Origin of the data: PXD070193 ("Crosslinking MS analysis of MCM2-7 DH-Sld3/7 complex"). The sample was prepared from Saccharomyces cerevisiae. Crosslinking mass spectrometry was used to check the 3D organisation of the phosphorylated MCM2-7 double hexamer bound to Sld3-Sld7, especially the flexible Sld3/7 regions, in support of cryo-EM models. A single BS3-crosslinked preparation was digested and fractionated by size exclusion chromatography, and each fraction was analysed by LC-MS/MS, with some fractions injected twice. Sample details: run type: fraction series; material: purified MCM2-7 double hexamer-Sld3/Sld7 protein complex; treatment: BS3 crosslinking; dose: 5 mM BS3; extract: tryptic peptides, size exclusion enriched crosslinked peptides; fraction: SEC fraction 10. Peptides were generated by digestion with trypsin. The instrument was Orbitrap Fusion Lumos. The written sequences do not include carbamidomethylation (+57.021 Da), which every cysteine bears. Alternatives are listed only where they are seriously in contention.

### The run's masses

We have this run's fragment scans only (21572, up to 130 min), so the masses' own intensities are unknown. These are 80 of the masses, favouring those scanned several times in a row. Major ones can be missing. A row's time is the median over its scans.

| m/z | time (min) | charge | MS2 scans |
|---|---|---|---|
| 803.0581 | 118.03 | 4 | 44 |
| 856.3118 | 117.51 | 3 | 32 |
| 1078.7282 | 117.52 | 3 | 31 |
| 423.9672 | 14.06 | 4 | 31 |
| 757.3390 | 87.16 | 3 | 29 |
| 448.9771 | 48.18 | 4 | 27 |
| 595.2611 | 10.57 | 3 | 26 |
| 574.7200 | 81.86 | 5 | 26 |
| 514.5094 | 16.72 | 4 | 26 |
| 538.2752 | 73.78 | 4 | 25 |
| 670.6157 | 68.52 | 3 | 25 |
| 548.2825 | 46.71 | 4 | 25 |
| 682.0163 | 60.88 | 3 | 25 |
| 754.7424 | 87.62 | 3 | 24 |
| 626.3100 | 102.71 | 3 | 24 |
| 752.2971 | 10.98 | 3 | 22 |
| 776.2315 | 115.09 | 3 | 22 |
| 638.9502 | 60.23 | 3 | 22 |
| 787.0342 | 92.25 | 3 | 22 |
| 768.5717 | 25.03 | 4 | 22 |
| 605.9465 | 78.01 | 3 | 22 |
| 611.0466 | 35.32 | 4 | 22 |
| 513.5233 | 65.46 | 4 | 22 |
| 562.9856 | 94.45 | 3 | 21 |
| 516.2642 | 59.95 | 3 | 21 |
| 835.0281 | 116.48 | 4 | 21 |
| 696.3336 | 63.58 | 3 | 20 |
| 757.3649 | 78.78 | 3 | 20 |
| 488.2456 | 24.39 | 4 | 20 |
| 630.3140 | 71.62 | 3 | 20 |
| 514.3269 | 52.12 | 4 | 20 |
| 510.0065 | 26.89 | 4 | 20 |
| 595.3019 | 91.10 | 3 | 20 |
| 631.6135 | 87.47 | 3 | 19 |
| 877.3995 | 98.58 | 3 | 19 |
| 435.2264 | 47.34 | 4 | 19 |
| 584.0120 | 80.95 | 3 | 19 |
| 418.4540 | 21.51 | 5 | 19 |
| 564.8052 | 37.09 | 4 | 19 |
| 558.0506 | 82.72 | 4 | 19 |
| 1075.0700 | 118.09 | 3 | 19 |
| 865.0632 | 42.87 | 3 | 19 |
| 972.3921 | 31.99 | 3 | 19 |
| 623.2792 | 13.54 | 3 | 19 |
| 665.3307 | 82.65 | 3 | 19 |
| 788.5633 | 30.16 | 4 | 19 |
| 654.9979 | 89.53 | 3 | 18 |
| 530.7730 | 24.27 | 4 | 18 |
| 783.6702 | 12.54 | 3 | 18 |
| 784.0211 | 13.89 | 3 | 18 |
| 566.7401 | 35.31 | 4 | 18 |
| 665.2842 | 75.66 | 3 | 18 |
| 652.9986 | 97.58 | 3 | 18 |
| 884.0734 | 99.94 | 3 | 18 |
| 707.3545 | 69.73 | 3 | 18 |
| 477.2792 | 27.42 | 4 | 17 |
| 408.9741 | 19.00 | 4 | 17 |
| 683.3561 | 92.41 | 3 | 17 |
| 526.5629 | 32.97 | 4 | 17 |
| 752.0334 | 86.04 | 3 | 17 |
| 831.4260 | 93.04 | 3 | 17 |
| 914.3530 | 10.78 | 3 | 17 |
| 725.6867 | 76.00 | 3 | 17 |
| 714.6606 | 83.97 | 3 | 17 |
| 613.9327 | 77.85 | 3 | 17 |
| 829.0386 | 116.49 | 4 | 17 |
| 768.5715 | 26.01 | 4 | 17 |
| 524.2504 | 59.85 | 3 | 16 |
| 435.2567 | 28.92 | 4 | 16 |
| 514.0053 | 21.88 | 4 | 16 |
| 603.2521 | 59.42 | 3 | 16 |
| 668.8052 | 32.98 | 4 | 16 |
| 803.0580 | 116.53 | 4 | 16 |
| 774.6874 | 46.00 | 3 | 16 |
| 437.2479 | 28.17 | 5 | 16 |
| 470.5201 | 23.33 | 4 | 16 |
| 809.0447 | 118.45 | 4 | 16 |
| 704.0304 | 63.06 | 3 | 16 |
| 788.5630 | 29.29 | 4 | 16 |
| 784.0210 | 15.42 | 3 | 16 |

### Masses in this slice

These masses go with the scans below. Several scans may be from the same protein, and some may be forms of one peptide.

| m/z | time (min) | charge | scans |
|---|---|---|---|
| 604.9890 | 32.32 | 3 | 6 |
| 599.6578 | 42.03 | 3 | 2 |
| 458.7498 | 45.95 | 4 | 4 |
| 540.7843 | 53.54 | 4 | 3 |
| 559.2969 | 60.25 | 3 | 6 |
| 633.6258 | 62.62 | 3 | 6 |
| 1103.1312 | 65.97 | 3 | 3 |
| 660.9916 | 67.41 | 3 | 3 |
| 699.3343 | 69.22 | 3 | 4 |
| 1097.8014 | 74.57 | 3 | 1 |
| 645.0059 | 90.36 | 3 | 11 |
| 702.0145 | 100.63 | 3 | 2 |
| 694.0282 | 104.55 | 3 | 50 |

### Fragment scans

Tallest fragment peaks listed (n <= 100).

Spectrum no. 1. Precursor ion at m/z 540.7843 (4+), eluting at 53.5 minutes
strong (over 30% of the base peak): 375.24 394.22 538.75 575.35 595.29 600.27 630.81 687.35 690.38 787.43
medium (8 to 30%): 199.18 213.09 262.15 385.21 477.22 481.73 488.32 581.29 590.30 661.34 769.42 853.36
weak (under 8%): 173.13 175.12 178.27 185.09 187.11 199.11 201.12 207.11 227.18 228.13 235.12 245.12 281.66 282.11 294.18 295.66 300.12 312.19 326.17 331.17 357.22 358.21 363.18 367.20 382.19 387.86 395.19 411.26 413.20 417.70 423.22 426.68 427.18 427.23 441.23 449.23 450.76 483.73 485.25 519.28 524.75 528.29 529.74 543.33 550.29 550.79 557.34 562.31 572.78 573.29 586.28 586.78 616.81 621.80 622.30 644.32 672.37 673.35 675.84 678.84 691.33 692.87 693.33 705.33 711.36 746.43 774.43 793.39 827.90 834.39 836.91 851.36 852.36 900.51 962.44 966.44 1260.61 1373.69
Fragment annotation: y1+ +R = 175.12, y2+ +S = 262.15, y3+ +L = 375.24, y4+ +L = 488.32, y5+ +S = 575.35, y6+ +D = 690.38, y7+ +P = 787.43, y7++ = 394.22, y8+ +L = 900.51, y8++ = 450.76, b4+ = 485.25, b5+ +D = 600.27, b7+ +PH = 834.39, b7++ = 417.70, b8+ +Q = 962.44, b8++ = 481.73, b9++ +N = 538.75, b10++ +I = 595.29, b11+ +A = 1260.61, b11++ = 630.81, b12+ +L = 1373.69, b12++ = 687.35, b14++ +PD = 793.39, b15++ +S = 836.91, y2-NH3+ = 245.12, y3-H2O+ = 357.22, y3-NH3+ = 358.21, y5-H2O+ = 557.34, y6-H2O+ = 672.37, y6-NH3+ = 673.35, y7-H2O+ = 769.42, y7-H2O++ = 385.21, b9-H2O++ = 529.74, b10-H2O++ = 586.28, b10-NH3++ = 586.78, b11-H2O++ = 621.80, b11-NH3++ = 622.30, b12-NH3++ = 678.84, b15-H2O++ = 827.90, a2+ = 187.11, internal-SL-CO = 173.13, internal-DP-CO = 185.09, internal-LL-CO = 199.18, internal-SL = 201.12, internal-DP = 213.09, internal-LL = 227.18, internal-NI = 228.13, internal-PH = 235.12, internal-PDS-H2O = 282.11, internal-PDS = 300.12, internal-LPD = 326.17, internal-PHQ = 363.18, internal-LPDS = 413.20, internal-QNIA = 427.23, internal-PHQN = 477.22, internal-PHQNI = 590.30, internal-PHQNIA = 661.34
First choice: DVNRDPHQNIALPDSLLSR
Certainty: 0.99
Not ruled out: none found
Protein: DNA replication licensing factor MCM3 (MCM3, P24279)

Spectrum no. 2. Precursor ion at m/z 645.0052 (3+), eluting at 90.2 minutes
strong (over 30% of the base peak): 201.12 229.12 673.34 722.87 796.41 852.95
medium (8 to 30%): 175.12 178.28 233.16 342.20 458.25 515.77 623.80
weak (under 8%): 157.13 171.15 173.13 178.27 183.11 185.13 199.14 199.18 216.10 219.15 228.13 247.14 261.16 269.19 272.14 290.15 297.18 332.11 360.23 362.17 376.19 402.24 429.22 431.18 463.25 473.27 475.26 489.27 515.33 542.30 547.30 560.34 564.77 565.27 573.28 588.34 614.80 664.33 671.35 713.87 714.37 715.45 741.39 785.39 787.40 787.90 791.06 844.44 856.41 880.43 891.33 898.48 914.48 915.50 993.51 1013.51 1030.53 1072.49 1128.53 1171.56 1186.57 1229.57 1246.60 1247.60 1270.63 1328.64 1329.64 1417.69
Fragment annotation: y1+ +R = 175.12, y2+ +D = 290.15, y7+ = 915.50, y7++ = 458.25, y8+ +D = 1030.53, y8++ = 515.77, y9++ +D = 573.28, y10+ +T = 1246.60, y10++ = 623.80, y11++ +V = 673.34, y12++ +V = 722.87, y13++ +F = 796.41, y14++ +L = 852.95, b2+ +DL = 229.12, b3+ +L = 342.20, b4+ +F = 489.27, b5+ +V = 588.34, y2-H2O+ = 272.14, y3-NH3+ = 429.22, y4-NH3+ = 542.30, y5-NH3+ = 671.35, y6-NH3+ = 785.39, y7-NH3+ = 898.48, y8-NH3+ = 1013.51, y9-NH3+ = 1128.53, y9-NH3++ = 564.77, y10-NH3+ = 1229.57, y10-H2O++ = 614.80, y11-NH3+ = 1328.64, y11-H2O++ = 664.33, y12-H2O++ = 713.87, y12-NH3++ = 714.37, y13-H2O++ = 787.40, y13-NH3++ = 787.90, y14-NH3++ = 844.44, a2+ = 201.12, a5+ = 560.34, internal-VV-CO = 171.15, internal-VV = 199.14, internal-FV-CO = 219.15, internal-IN = 228.13, internal-LF-CO = 233.16, internal-FV = 247.14, internal-LF = 261.16, internal-TDD = 332.11, internal-LFV = 360.23, internal-VTDD = 431.18, y9-NH3++ 13C = 565.27, y10+ 13C = 1247.60, y11-NH3+ 13C = 1329.64
First choice: DLLFVVTDDINEIRDR
Certainty: 0.99
Not ruled out: none found
Protein: DNA replication licensing factor MCM3 (MCM3, P24279)

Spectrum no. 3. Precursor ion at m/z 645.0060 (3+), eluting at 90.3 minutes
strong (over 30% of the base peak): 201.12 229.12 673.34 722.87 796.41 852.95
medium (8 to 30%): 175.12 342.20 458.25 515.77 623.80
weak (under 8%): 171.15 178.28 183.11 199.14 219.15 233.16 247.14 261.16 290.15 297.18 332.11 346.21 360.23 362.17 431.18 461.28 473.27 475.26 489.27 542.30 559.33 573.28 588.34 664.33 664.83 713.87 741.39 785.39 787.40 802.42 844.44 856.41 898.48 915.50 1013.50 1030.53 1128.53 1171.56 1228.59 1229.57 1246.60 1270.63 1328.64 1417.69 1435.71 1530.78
Same precursor as scan 2 and at about the same time. Recurring here: scan 2's y8++, y9++, y10+, y10++, y11++, y12++, y13++ and y14++.
Fragment annotation: y1+ +R = 175.12, y2+ +D = 290.15, y4+ +IR = 559.33, y6+ +NE = 802.42, y7+ +I = 915.50, y7++ = 458.25, y8+ +D = 1030.53, y8++ = 515.77, y9++ +D = 573.28, y10+ +T = 1246.60, y10++ = 623.80, y11++ +V = 673.34, y12++ +V = 722.87, y13++ +F = 796.41, y14++ +L = 852.95, b2+ +DL = 229.12, b3+ +L = 342.20, b4+ +F = 489.27, b5+ +V = 588.34, y4-NH3+ = 542.30, y6-NH3+ = 785.39, y7-NH3+ = 898.48, y8-NH3+ = 1013.50, y9-NH3+ = 1128.53, y10-NH3+ = 1229.57, y11-NH3+ = 1328.64, y11-H2O++ = 664.33, y11-NH3++ = 664.83, y12-H2O++ = 713.87, y13-H2O++ = 787.40, y14-NH3++ = 844.44, a2+ = 201.12, a4+ = 461.28, internal-VV-CO = 171.15, internal-VV = 199.14, internal-FV-CO = 219.15, internal-LF-CO = 233.16, internal-FV = 247.14, internal-LF = 261.16, internal-TDD = 332.11, internal-FVV = 346.21, internal-LFV = 360.23, internal-VTDD = 431.18
First choice: DLLFVVTDDINEIRDR
Certainty: 0.99
Not ruled out: none found
Protein: DNA replication licensing factor MCM3 (MCM3, P24279)

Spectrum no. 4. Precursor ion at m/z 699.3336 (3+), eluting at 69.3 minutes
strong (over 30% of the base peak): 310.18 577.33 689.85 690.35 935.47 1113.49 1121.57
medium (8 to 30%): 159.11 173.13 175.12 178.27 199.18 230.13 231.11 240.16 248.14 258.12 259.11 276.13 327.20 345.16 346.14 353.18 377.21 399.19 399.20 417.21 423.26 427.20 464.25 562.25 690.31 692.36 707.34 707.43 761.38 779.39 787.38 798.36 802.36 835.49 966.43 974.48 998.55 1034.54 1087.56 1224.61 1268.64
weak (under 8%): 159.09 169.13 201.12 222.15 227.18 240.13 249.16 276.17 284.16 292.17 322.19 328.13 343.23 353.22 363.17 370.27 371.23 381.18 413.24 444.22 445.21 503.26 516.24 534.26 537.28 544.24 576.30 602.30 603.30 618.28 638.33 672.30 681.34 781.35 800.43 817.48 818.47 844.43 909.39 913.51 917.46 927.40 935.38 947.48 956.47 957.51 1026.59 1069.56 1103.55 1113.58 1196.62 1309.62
Fragment annotation: y4+ = 503.26, y5+ +D = 618.28, y6+ +Y = 781.35, y8+ +GQ = 966.43, y9+ +F = 1113.49, y11+ +PV = 1309.62, b6+ = 602.30, b8+ +AN = 787.38
First choice: CSVIAAANPVFGQYDVNRD
Certainty: 0.85
Not ruled out: none found
Protein: DNA replication licensing factor MCM3 (MCM3, P24279)

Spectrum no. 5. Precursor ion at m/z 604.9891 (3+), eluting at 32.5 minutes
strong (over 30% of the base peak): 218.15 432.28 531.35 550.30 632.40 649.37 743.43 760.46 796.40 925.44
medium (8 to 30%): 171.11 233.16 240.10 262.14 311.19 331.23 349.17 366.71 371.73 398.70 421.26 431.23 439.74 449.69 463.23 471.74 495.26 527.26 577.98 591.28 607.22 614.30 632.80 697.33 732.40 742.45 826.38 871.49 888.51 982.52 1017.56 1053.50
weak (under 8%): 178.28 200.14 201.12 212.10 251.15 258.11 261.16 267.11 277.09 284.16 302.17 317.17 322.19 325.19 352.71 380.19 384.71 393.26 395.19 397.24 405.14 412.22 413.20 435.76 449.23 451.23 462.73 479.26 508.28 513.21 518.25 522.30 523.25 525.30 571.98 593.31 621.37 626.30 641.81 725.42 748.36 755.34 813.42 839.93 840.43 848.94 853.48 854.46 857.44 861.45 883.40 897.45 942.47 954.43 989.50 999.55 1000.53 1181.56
Fragment annotation: y2+ +AK = 218.15, y3+ +I = 331.23, y4+ +T = 432.28, y5+ +V = 531.35, y6+ +T = 632.40, y7+ +Q = 760.46, y8+ +Q = 888.51, y9+ +E = 1017.56, y15++ = 857.44, b2+ +VA = 171.11, b4+ +IH = 421.26, b5+ +E = 550.30, b6+ +V = 649.37, b6++ = 325.19, b7+ +M[Oxidation] = 796.40, b7++ = 398.70, b8+ +E = 925.44, b8++ = 463.23, b9+ +Q = 1053.50, b9++ = 527.26, b10+ +Q = 1181.56, b10++ = 591.28, b11++ +T = 641.81, y2-H2O+ = 200.14, y2-NH3+ = 201.12, y7-H2O+ = 742.45, y7-NH3+ = 743.43, y7-H2O++ = 371.73, y8-NH3+ = 871.49, y8-H2O++ = 435.76, y9-H2O+ = 999.55, y9-NH3+ = 1000.53, y14-NH3++ = 813.42, y15-NH3++ = 848.94, b7-CH4SO+ = 732.40, b8-CH4SO+ = 861.45, b9-CH4SO+ = 989.50, b9-H2O++ = 518.25, b11-H2O++ = 632.80, a4+ = 393.26, a5+ = 522.30, a6+ = 621.37, a8+ = 897.45, internal-EQ-H2O = 240.10, internal-IH = 251.15, internal-EQ = 258.11, internal-HE = 267.11, internal-M[Oxidation]E = 277.09, internal-TVT-H2O = 284.16, internal-TVT = 302.17, internal-AIH = 322.19, internal-IHE = 380.19, internal-M[Oxidation]EQ = 405.14, internal-AIHE = 451.23, internal-IHEV = 479.26, internal-HEVM[Oxidation] = 513.21
First choice: VAIHEVM[Oxidation]EQQTVTIAK
Certainty: 0.99
Not ruled out: none found
Protein: DNA replication licensing factor MCM3 (MCM3, P24279)

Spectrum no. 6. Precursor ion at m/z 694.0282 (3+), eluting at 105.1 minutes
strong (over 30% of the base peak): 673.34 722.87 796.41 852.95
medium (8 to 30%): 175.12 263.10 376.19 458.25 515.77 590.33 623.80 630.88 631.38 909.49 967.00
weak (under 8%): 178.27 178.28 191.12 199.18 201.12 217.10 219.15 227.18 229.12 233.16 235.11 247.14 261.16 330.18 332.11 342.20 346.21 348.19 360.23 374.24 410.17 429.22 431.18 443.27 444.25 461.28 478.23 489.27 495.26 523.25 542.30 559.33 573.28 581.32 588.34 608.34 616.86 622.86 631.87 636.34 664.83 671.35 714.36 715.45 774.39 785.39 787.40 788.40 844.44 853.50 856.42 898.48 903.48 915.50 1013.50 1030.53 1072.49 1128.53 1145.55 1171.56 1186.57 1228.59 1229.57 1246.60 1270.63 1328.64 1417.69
Relative to scan 3, this peptide measures about 147.07 Da heavier. Recurring here: scan 3's y8++, y9++, y10+, y10++, y11++, y12++, y13++ and y14++. Moved by the same mass: that scan's b2+ to 376.19 (b3+ here), b3+ to 489.27 (b4+ here), b4+ to 636.34 (b5+ here).
Fragment annotation: y1+ +R = 175.12, y4+ +IRD = 559.33, y7+ +INE = 915.50, y7++ = 458.25, y8+ +D = 1030.53, y8++ = 515.77, y9+ +D = 1145.55, y9++ = 573.28, y10+ +T = 1246.60, y10++ = 623.80, y11++ +V = 673.34, y12++ +V = 722.87, y13++ +F = 796.41, y14++ +L = 852.95, y15++ +L = 909.49, y16++ +D = 967.00, b2+ +FD = 263.10, b3+ +L = 376.19, b4+ +L = 489.27, b5+ +F = 636.34, y3-NH3+ = 429.22, y4-NH3+ = 542.30, y5-NH3+ = 671.35, y6-NH3+ = 785.39, y7-NH3+ = 898.48, y8-NH3+ = 1013.50, y9-NH3+ = 1128.53, y10-H2O+ = 1228.59, y10-NH3+ = 1229.57, y11-NH3+ = 1328.64, y11-NH3++ = 664.83, y12-NH3++ = 714.36, y13-H2O++ = 787.40, y14-NH3++ = 844.44, a2+ = 235.11, a3+ = 348.19, a4+ = 461.28, a5+ = 608.34, internal-LL-CO = 199.18, internal-VT = 201.12, internal-FV-CO = 219.15, internal-LL = 227.18, internal-DL = 229.12, internal-LF-CO = 233.16, internal-FV = 247.14, internal-LF = 261.16, internal-TDD = 332.11, internal-DLL = 342.20, internal-FVV = 346.21, internal-LFV = 360.23, internal-LLF = 374.24, internal-VTDD = 431.18
First choice: FDLLFVVTDDINEIRDR
Certainty: 0.99
Not ruled out: none found
Protein: DNA replication licensing factor MCM3 (MCM3, P24279)

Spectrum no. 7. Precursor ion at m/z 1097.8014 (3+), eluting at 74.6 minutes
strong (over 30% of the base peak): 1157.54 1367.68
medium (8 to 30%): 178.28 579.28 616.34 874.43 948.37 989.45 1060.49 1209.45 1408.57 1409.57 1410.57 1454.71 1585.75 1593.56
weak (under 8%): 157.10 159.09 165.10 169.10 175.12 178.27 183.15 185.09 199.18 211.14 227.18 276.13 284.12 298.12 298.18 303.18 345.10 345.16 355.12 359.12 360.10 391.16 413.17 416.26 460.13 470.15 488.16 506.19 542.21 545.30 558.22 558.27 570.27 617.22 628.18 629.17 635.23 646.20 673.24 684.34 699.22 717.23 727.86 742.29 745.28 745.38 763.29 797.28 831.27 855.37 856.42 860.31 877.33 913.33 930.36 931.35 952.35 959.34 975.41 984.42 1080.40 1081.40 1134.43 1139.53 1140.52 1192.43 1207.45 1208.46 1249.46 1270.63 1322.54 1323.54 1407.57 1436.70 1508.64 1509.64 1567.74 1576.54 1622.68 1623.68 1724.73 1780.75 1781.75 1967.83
Fragment annotation: y1+ +R = 175.12, y2+ +Q = 303.18, y3+ +L = 416.26, y4+ +E = 545.30, y5+ +A = 616.34, y6+ +E = 745.38, y7+ +E = 874.43, y8+ +D = 989.45, y9+ +A = 1060.49, y10+ +P = 1157.54, y10++ = 579.28, y11+ +L = 1270.63, y12+ +P = 1367.68, y12++ = 684.34, y13+ +S = 1454.71, y13++ = 727.86, y14+ +M = 1585.75, y27++ = 1508.64, b2+ +FQ = 276.13, b3+ +D = 391.16, b4+ +D = 506.19, b5+ +E = 635.23, b6+ +Q = 763.29, b7+ +N = 877.33, b8+ +A = 948.37, b10+ +GE = 1134.43, b11+ +D = 1249.46, b14+ +DND = 1593.56, y7-H2O+ = 856.42, y10-H2O+ = 1139.53, y10-NH3+ = 1140.52, y10-H2O++ = 570.27, y13-H2O+ = 1436.70, y14-H2O+ = 1567.74, b5-H2O+ = 617.22, b6-H2O+ = 745.28, b7-NH3+ = 860.31, b8-H2O+ = 930.36, b8-NH3+ = 931.35, b14-NH3+ = 1576.54, internal-SP-CO = 157.10, internal-PA = 169.10, internal-PL-CO = 183.15, internal-SP = 185.09, internal-PL = 211.14, internal-PAD = 284.12, internal-SPL = 298.18, internal-DDN = 345.10, internal-QDD = 359.12, internal-DDE = 360.10, internal-PADE = 413.17, internal-DDND = 460.13, internal-QDDE = 488.16, internal-PADEE = 542.21
First choice: FQDDEQNAGEDDNDIMSPLPADEEAELQR
Certainty: 0.99
Not ruled out: none found
Protein: DNA replication licensing factor MCM3 (MCM3, P24279)

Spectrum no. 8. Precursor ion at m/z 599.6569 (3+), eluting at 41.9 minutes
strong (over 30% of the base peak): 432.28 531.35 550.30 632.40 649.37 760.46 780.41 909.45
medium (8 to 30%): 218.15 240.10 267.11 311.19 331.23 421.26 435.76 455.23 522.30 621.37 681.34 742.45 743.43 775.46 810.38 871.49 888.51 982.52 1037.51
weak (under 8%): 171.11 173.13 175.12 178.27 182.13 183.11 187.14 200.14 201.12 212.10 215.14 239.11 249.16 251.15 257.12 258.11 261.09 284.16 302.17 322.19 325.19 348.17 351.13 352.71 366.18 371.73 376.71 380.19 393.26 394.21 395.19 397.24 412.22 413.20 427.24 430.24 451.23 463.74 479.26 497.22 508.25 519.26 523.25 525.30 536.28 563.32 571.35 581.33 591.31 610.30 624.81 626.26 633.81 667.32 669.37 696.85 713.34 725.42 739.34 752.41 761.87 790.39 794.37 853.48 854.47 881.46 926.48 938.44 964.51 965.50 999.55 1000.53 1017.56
Against scan 5, this peptide measures about 16.00 Da lighter. Recurring here: that scan's y2+, y3+, y4+, y5+, y6+, y7+, y8+ and y9+. Shifted by that mass, divided by the ion's charge: scan 5's b7+ to 780.41, b8+ to 909.45, b8++ to 455.23, b9+ to 1037.51, b9++ to 519.26.
Fragment annotation: y2+ +AK = 218.15, y3+ +I = 331.23, y4+ +T = 432.28, y5+ +V = 531.35, y6+ +T = 632.40, y7+ +Q = 760.46, y8+ +Q = 888.51, y9+ +E = 1017.56, b2+ +VA = 171.11, b4+ +IH = 421.26, b5+ +E = 550.30, b6+ +V = 649.37, b6++ = 325.19, b7+ +M = 780.41, b8+ +E = 909.45, b8++ = 455.23, b9+ +Q = 1037.51, b9++ = 519.26, b11++ +QT = 633.81, y2-H2O+ = 200.14, y2-NH3+ = 201.12, y7-H2O+ = 742.45, y7-NH3+ = 743.43, y7-H2O++ = 371.73, y8-NH3+ = 871.49, y8-H2O++ = 435.76, y9-H2O+ = 999.55, y9-NH3+ = 1000.53, b11-H2O++ = 624.81, a4+ = 393.26, a5+ = 522.30, a6+ = 621.37, a7+ = 752.41, a8+ = 881.46, internal-TI-CO = 187.14, internal-TI = 215.14, internal-HE-CO = 239.11, internal-EQ-H2O = 240.10, internal-IH = 251.15, internal-QQ = 257.12, internal-EQ = 258.11, internal-ME = 261.09, internal-HE = 267.11, internal-TVT-H2O = 284.16, internal-TVT = 302.17, internal-AIH = 322.19, internal-HEV-H2O = 348.17, internal-HEV = 366.18, internal-IHE = 380.19, internal-AIHE = 451.23, internal-IHEV = 479.26, internal-HEVM = 497.22
First choice: VAIHEVMEQQTVTIAK
Certainty: 0.99
Not ruled out: none found
Protein: DNA replication licensing factor MCM3 (MCM3, P24279)

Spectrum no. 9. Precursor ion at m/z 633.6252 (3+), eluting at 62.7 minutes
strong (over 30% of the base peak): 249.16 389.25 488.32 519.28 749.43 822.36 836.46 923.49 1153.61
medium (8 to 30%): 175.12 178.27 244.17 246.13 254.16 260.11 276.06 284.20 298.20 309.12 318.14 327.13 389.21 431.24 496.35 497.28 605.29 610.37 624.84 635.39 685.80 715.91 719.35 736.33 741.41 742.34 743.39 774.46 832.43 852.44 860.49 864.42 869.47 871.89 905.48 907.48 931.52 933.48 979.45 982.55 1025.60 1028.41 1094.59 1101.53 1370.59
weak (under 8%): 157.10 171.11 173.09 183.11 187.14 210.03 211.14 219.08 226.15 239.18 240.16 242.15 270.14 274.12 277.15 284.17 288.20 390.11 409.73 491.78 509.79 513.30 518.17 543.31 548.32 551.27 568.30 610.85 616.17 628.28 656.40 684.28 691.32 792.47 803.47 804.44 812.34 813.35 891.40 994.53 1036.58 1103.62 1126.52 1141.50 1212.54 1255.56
Fragment annotation: y1+ +R = 175.12, y3+ +VD = 389.21, y5+ +TD = 605.29, y6+ +M = 736.33, y7+ +K = 864.42, y8+ +D = 979.45, y9+ +F = 1126.52, y10+ +E = 1255.56, y10++ = 628.28, y11+ +D = 1370.59, y11++ = 685.80, y12++ +I = 742.34, y13++ +C = 822.36, y14++ +V = 871.89, b2+ +GV = 157.10, y13-H2O++ = 813.35
First choice: GVVCIDEFDKMTDVDR
Certainty: 0.99
Not ruled out: none found
Protein: DNA replication licensing factor MCM3 (MCM3, P24279)

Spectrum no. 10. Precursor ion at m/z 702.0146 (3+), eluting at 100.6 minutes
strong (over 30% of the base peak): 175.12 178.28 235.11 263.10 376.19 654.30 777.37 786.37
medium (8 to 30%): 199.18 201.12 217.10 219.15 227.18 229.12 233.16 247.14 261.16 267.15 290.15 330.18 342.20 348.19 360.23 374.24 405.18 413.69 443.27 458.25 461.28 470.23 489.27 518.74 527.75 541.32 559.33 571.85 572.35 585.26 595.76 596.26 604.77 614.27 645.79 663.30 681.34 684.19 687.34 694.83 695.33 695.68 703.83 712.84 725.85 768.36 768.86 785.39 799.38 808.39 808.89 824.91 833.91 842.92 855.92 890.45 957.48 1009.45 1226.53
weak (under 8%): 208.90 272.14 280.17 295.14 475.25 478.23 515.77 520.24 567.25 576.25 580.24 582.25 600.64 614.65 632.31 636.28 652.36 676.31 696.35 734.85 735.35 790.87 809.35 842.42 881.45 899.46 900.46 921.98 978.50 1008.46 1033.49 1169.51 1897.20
Compared with scan 6, this peptide measures about 23.96 Da heavier. Recurring here: that scan's b2+, b3+, b4+, y1+ and y4+. Shifted by that mass, divided by the ion's charge: scan 6's y7++ to 470.23, y8++ to 527.75, y9+ to 1169.51, y9++ to 585.26, y12++ to 734.85.
Fragment annotation: y1+ +R = 175.12, y2+ +D = 290.15, y4+ +IR = 559.33, y4++ = 280.17, y6++ +NE[Cation:Al] = 413.69, y7++ +I = 470.23, y8++ +D = 527.75, y9+ +D = 1169.51, y9++ = 585.26, y12++ +VVT = 734.85, y13++ +F = 808.39, y15+++ +LL = 614.65, b2+ +FD = 263.10, b3+ +L = 376.19, b4+ +L = 489.27, y2-H2O+ = 272.14, y4-H2O+ = 541.32, y6-NH3+ = 809.35, y6-NH3++ = 405.18, y8-H2O++ = 518.74, y9-H2O++ = 576.25, y11-H2O++ = 676.31, y12-H2O++ = 725.85, y13-H2O++ = 799.38, y14-H2O++ = 855.92, a2+ = 235.11, a3+ = 348.19, a4+ = 461.28, internal-DLL = 342.20, internal-LFV = 360.23, internal-LLF = 374.24, y12++ 13C = 735.35, y13++ 13C = 808.89
First choice: FDLLFVVTDDINEIRDR, carrying an aluminium ion in place of three protons (+23.958 Da) at an undetermined site
Certainty: 0.90
Not ruled out: none found
Protein: DNA replication licensing factor MCM3 (MCM3, P24279)

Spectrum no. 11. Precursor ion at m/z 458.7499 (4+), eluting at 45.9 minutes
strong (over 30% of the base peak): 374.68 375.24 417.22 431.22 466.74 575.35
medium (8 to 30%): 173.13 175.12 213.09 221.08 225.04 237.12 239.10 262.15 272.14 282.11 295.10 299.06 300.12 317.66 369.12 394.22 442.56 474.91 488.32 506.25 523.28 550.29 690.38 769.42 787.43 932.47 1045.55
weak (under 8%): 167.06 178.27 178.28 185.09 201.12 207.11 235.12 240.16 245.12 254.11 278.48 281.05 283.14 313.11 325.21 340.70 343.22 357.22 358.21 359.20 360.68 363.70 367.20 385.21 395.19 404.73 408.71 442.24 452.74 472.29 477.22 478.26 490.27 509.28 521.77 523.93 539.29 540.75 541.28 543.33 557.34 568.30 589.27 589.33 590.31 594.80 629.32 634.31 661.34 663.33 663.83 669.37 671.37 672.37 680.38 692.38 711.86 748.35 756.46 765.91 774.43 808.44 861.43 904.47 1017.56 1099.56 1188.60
Against scan 1, this peptide measures about 328.14 Da lighter. The peaks in common include scan 1's y1+, y2+, y3+, y4+, y5+, y6+, y7+ and y7++. Moved by the same mass, divided by the ion's charge: that scan's b5+ to 272.14 (b2+ here), b7+ to 506.25 (b4+ here), b8+ to 634.31 (b5+ here), b8++ to 317.66 (b5++ here), b9++ to 374.68 (b6++ here).
Fragment annotation: y1+ +R = 175.12, y2+ +S = 262.15, y3+ +L = 375.24, y4+ +L = 488.32, y5+ +S = 575.35, y6+ +D = 690.38, y7+ +P = 787.43, y7++ = 394.22, b2+ +RD = 272.14, b4+ +PH = 506.25, b5+ +Q = 634.31, b5++ = 317.66, b6+ +N = 748.35, b6++ = 374.68, b7+ +I = 861.43, b7++ = 431.22, b8+ +A = 932.47, b8++ = 466.74, b9+ +L = 1045.55, b9++ = 523.28, b11++ +PD = 629.32, y2-NH3+ = 245.12, y3-H2O+ = 357.22, y3-NH3+ = 358.21, y5-H2O+ = 557.34, y6-H2O+ = 672.37, y7-H2O+ = 769.42, y7-H2O++ = 385.21, b12-H2O++ = 663.83, a8+ = 904.47, a9+ = 1017.56, internal-SL-CO = 173.13, internal-DP-CO = 185.09, internal-SL = 201.12, internal-DP = 213.09, internal-PH = 235.12, internal-PDS-H2O = 282.11, internal-PDS = 300.12, internal-PHQN = 477.22, internal-PHQNI = 590.31, internal-PHQNIA = 661.34
First choice: RDPHQNIALPDSLLSR
Certainty: 0.99
Not ruled out: none found
Protein: DNA replication licensing factor MCM3 (MCM3, P24279)

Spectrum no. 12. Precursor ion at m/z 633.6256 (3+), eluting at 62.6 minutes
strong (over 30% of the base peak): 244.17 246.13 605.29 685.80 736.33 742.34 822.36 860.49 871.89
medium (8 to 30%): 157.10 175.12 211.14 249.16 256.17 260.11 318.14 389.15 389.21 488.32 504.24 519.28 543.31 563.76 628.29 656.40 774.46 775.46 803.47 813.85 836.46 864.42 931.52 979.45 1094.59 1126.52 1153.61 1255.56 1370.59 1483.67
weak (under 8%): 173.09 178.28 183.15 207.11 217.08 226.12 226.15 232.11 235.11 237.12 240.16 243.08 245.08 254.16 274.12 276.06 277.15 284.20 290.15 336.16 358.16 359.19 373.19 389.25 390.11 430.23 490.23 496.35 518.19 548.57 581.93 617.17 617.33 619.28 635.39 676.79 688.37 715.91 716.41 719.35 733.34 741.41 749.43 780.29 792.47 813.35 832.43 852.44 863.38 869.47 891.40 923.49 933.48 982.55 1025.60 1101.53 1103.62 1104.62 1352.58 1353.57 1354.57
Same precursor as scan 9 and at about the same time. Recurring here: scan 9's y9+, y10+, y10++, y11+, y11++, y12++, y13++ and y14++.
Fragment annotation: y1+ +R = 175.12, y2+ +D = 290.15, y3+ +V = 389.21, y4+ +D = 504.24, y5+ +T = 605.29, y6+ +M = 736.33, y7+ +K = 864.42, y8+ +D = 979.45, y8++ = 490.23, y9+ +F = 1126.52, y9++ = 563.76, y10+ +E = 1255.56, y10++ = 628.29, y11+ +D = 1370.59, y11++ = 685.80, y12+ +I = 1483.67, y12++ = 742.34, y13++ +C = 822.36, y13+++ = 548.57, y14++ +V = 871.89, b2+ +GV = 157.10, b3+ +V = 256.17, y10-H2O++ = 619.28, y11-H2O+ = 1352.58, y11-NH3+ = 1353.57, y11-H2O++ = 676.79, y12-H2O++ = 733.34, y13-H2O++ = 813.35, y13-NH3++ = 813.85, y14-NH3++ = 863.38, internal-TD = 217.08, internal-VC-CO = 232.11, internal-DE = 245.08, internal-CI-CO = 246.13, internal-VC = 260.11, internal-CI = 274.12, internal-IDE = 358.16, internal-VCI = 373.19, internal-CID = 389.15, internal-CIDE = 518.19, y11-NH3+ 13C = 1354.57
First choice: GVVCIDEFDKMTDVDR
Certainty: 0.99
Not ruled out: none found
Protein: DNA replication licensing factor MCM3 (MCM3, P24279)

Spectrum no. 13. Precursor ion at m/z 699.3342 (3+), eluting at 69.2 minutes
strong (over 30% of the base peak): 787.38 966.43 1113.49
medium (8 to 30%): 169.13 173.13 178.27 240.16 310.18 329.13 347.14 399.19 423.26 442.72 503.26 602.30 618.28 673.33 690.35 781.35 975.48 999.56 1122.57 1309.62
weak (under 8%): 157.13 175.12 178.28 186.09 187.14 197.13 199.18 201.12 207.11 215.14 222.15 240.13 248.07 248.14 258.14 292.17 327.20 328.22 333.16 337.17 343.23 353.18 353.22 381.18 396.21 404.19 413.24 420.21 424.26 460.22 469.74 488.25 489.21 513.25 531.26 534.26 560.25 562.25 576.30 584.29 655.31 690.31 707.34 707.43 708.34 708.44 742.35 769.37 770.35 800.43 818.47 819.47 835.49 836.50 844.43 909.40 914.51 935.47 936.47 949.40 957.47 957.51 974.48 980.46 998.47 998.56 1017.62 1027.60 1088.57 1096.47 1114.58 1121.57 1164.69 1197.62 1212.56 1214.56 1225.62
Same precursor as scan 4 and at about the same time. The peaks in common include scan 4's b6+, b8+, y4+, y5+, y6+, y8+, y9+ and y11+.
Fragment annotation: y3+ +NRD = 404.19, y4+ +V = 503.26, y5+ +D = 618.28, y6+ +Y = 781.35, y7+ +Q = 909.40, y8+ +G = 966.43, y9+ +F = 1113.49, y10+ +V = 1212.56, y11+ +P = 1309.62, y11++ = 655.31, b2+ +CS = 248.07, b3+ +V = 347.14, b4+ +I = 460.22, b5+ +A = 531.26, b6+ +A = 602.30, b7+ +A = 673.33, b8+ +N = 787.38, y8-NH3+ = 949.40, y9-NH3+ = 1096.47, b3-H2O+ = 329.13, b5-H2O+ = 513.25, b6-H2O+ = 584.29, b8-H2O+ = 769.37, b8-NH3+ = 770.35, internal-PV-CO = 169.13, internal-AN = 186.09, internal-PV = 197.13, internal-IAAA = 327.20, internal-FGQ = 333.16
First choice: CSVIAAANPVFGQYDVNRD
Certainty: 0.99
Not ruled out: none found
Protein: DNA replication licensing factor MCM3 (MCM3, P24279)

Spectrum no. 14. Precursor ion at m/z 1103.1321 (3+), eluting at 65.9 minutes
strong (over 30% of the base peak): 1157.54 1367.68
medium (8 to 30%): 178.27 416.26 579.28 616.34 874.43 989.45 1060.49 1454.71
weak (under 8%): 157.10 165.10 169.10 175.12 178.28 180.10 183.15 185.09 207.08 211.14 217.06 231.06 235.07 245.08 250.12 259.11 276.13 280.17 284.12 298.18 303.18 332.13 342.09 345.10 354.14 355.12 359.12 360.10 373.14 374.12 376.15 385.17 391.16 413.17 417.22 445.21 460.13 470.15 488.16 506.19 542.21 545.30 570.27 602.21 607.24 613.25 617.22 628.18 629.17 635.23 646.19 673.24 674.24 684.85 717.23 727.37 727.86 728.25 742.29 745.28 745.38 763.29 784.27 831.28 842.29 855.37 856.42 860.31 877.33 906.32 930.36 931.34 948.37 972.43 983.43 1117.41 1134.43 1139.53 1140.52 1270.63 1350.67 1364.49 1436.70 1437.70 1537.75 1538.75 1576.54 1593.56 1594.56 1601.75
Relative to scan 7, the neutral mass is about 15.99 Da heavier. Shared peaks include scan 7's y8+, y9+, y10+, y10++, y11+, y12+, y13+ and y13++. Moved by the same mass: that scan's y14+ to 1601.75.
Fragment annotation: y1+ +R = 175.12, y2+ +Q = 303.18, y3+ +L = 416.26, y4+ +E = 545.30, y5+ +A = 616.34, y6+ +E = 745.38, y7+ +E = 874.43, y8+ +D = 989.45, y9+ +A = 1060.49, y10+ +P = 1157.54, y10++ = 579.28, y11+ +L = 1270.63, y12+ +P = 1367.68, y13+ +S = 1454.71, y13++ = 727.86, y14+ +M[Oxidation] = 1601.75, b2+ +FQ = 276.13, b3+ +D = 391.16, b4+ +D = 506.19, b5+ +E = 635.23, b6+ +Q = 763.29, b7+ +N = 877.33, b8+ +A = 948.37, b10+ +GE = 1134.43, b12+ +DD = 1364.49, b14+ +ND = 1593.56, y6-H2O+ = 727.37, y7-H2O+ = 856.42, y8-NH3+ = 972.43, y10-H2O+ = 1139.53, y10-NH3+ = 1140.52, y10-H2O++ = 570.27, y13-H2O+ = 1436.70, y14-CH4SO+ = 1537.75, b2-NH3+ = 259.11, b5-H2O+ = 617.22, b6-H2O+ = 745.28, b7-NH3+ = 860.31, b8-H2O+ = 930.36, b8-NH3+ = 931.34, b10-NH3+ = 1117.41, b14-NH3+ = 1576.54, a5+ = 607.24, internal-SP-CO = 157.10, internal-PA = 169.10, internal-PL-CO = 183.15, internal-SP = 185.09, internal-M[Oxidation]S-CO = 207.08, internal-PL = 211.14, internal-M[Oxidation]S-H2O = 217.06, internal-DD = 231.06, internal-M[Oxidation]S = 235.07, internal-DE = 245.08, internal-SPL-H2O = 280.17, internal-PAD = 284.12, internal-SPL = 298.18, internal-M[Oxidation]SP = 332.13, internal-DDE-H2O = 342.09, internal-DDN = 345.10, internal-DEQ-H2O = 355.12, internal-QDD = 359.12, internal-DDE = 360.10, internal-DEQ = 373.14, internal-DEE = 374.12, internal-DIM[Oxidation] = 376.15, internal-PADE = 413.17, internal-IM[Oxidation]SP = 445.21, internal-DDND = 460.13, internal-QDDE = 488.16, internal-PADEE = 542.21, internal-PADEEA = 613.25, y13-H2O+ 13C = 1437.70, y14-CH4SO+ 13C = 1538.75, b14+ 13C = 1594.56
First choice: FQDDEQNAGEDDNDIM[Oxidation]SPLPADEEAELQR
Certainty: 0.99
Not ruled out: none found
Protein: DNA replication licensing factor MCM3 (MCM3, P24279)

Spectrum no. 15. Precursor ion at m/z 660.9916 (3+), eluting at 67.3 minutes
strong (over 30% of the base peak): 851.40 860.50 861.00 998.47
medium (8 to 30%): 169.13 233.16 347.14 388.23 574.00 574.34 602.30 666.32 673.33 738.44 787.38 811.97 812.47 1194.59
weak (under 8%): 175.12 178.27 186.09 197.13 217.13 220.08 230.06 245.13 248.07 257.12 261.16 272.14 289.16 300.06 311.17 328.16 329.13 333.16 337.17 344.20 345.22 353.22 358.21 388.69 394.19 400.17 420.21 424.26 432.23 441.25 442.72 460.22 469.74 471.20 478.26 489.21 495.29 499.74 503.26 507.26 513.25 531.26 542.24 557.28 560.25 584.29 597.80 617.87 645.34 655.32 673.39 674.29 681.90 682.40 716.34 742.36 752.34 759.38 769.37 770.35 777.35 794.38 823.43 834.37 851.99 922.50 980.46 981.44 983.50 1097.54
Relative to scan 4, the neutral mass is about 115.03 Da lighter. The peaks in common include that scan's b6+ and b8+. Shifted by that mass: scan 4's y4+ to 388.23 (y3+ here), y5+ to 503.26 (y4+ here), y6+ to 666.32 (y5+ here), y8+ to 851.40 (y7+ here), y9+ to 998.47 (y8+ here).
Fragment annotation: y1+ +R = 175.12, y2+ +N = 289.16, y3+ +V = 388.23, y4+ +D = 503.26, y5+ +Y = 666.32, y6+ +Q = 794.38, y7+ +G = 851.40, y8+ +F = 998.47, y8++ = 499.74, y9+ +V = 1097.54, y10+ +P = 1194.59, y10++ = 597.80, b2+ +CS = 248.07, b3+ +V = 347.14, b4+ +I = 460.22, b5+ +A = 531.26, b6+ +A = 602.30, b7+ +A = 673.33, b8+ +N = 787.38, b10+ +PV = 983.50, y2-NH3+ = 272.14, y6-NH3+ = 777.35, y6-H2O++ = 388.69, y7-NH3+ = 834.37, y8-H2O+ = 980.46, y8-NH3+ = 981.44, b2-H2O+ = 230.06, b3-H2O+ = 329.13, b5-H2O+ = 513.25, b6-H2O+ = 584.29, b8-H2O+ = 769.37, b8-NH3+ = 770.35, a2+ = 220.08, a4+ = 432.23, a7+ = 645.34, a8+ = 759.38, p-NH3+++ = 655.32, internal-PV-CO = 169.13, internal-AN = 186.09, internal-PV = 197.13, internal-AAN = 257.12, internal-NPV = 311.17, internal-AAAN = 328.16, internal-FGQ = 333.16, internal-PVF = 344.20
First choice: CSVIAAANPVFGQYDVNR
Certainty: 0.99
Not ruled out: none found
Protein: DNA replication licensing factor MCM3 (MCM3, P24279)

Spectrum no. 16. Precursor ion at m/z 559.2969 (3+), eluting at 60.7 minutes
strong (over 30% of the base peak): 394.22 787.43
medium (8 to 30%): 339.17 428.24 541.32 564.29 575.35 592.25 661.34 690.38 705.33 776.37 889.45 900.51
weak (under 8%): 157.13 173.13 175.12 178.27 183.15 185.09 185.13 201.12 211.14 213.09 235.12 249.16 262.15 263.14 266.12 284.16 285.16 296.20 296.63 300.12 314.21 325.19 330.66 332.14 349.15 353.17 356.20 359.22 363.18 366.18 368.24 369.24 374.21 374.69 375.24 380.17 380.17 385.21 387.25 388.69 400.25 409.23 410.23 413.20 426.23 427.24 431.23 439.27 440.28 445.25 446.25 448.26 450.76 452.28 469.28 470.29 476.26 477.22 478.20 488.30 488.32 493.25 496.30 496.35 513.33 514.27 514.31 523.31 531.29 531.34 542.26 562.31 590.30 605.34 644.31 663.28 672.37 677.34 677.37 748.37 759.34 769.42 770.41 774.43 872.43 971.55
Against scan 11, this peptide measures about 156.10 Da lighter. Shared peaks include scan 11's y1+, y2+, y3+, y4+, y5+, y6+, y7+ and y7++. Shifted by that mass, divided by the ion's charge: scan 11's b5+ to 478.20 (b4+ here), b6+ to 592.25 (b5+ here), b6++ to 296.63 (b5++ here), b7+ to 705.33 (b6+ here), b7++ to 353.17 (b6++ here).
Fragment annotation: y1+ +R = 175.12, y2+ +S = 262.15, y3+ +L = 375.24, y4+ +L = 488.32, y5+ +S = 575.35, y6+ +D = 690.38, y7+ +P = 787.43, y7++ = 394.22, y8+ +L = 900.51, y8++ = 450.76, y9+ +A = 971.55, b2+ +DP = 213.09, b4+ +HQ = 478.20, b5+ +N = 592.25, b5++ = 296.63, b6+ +I = 705.33, b6++ = 353.17, b7+ +A = 776.37, b7++ = 388.69, b8+ +L = 889.45, y6-H2O+ = 672.37, y7-H2O+ = 769.42, y7-NH3+ = 770.41, y7-H2O++ = 385.21, b3-H2O+ = 332.14, b7-NH3+ = 759.34, b7-NH3++ = 380.17, b8-NH3+ = 872.43, b10-H2O++ = 542.26, a2+ = 185.09, a6+ = 677.34, a7+ = 748.37, internal-IA-CO = 157.13, internal-SL-CO = 173.13, internal-LP-CO = 183.15, internal-IA = 185.13, internal-SL = 201.12, internal-LP = 211.14, internal-PH = 235.12, internal-HQ = 266.12, internal-SLL-H2O = 296.20, internal-PDS = 300.12, internal-SLL = 314.21, internal-PHQ = 363.18, internal-HQN = 380.17, internal-LPDS = 413.20, internal-PHQN = 477.22, internal-HQNI = 493.25, internal-PHQNI = 590.30, internal-PHQNIA = 661.34
First choice: DPHQNIALPDSLLSR
Certainty: 0.99
Not ruled out: none found
Protein: DNA replication licensing factor MCM3 (MCM3, P24279)

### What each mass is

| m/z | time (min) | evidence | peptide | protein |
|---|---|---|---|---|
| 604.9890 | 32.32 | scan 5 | VAIHEVM[Oxidation]EQQTVTIAK | MCM3 |
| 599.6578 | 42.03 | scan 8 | VAIHEVMEQQTVTIAK | MCM3 |
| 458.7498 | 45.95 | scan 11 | RDPHQNIALPDSLLSR | MCM3 |
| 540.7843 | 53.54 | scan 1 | DVNRDPHQNIALPDSLLSR | MCM3 |
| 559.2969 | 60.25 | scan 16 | DPHQNIALPDSLLSR | MCM3 |
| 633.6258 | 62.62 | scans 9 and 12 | GVVCIDEFDKMTDVDR | MCM3 |
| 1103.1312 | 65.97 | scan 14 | FQDDEQNAGEDDNDIM[Oxidation]SPLPADEEAELQR | MCM3 |
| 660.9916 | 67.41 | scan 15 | CSVIAAANPVFGQYDVNR | MCM3 |
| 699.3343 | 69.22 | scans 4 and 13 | CSVIAAANPVFGQYDVNRD | MCM3 |
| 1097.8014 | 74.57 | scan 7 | FQDDEQNAGEDDNDIMSPLPADEEAELQR | MCM3 |
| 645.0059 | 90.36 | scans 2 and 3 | DLLFVVTDDINEIRDR | MCM3 |
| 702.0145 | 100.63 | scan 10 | FDLLFVVTDDINEIRDR plus an aluminium ion in place of three protons (+23.958 Da), site not determined | MCM3 |
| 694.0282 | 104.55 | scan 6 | FDLLFVVTDDINEIRDR | MCM3 |

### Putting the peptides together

- Scans 1, 2, 3, 4, 5, 6, 7, 8, 9, 10, 11, 12, 13, 14, 15 and 16: 10 peptides of DNA replication licensing factor MCM3 (MCM3, P24279). These scans cover residues 468-499, 510-559 and 808-836 of its 971 residues.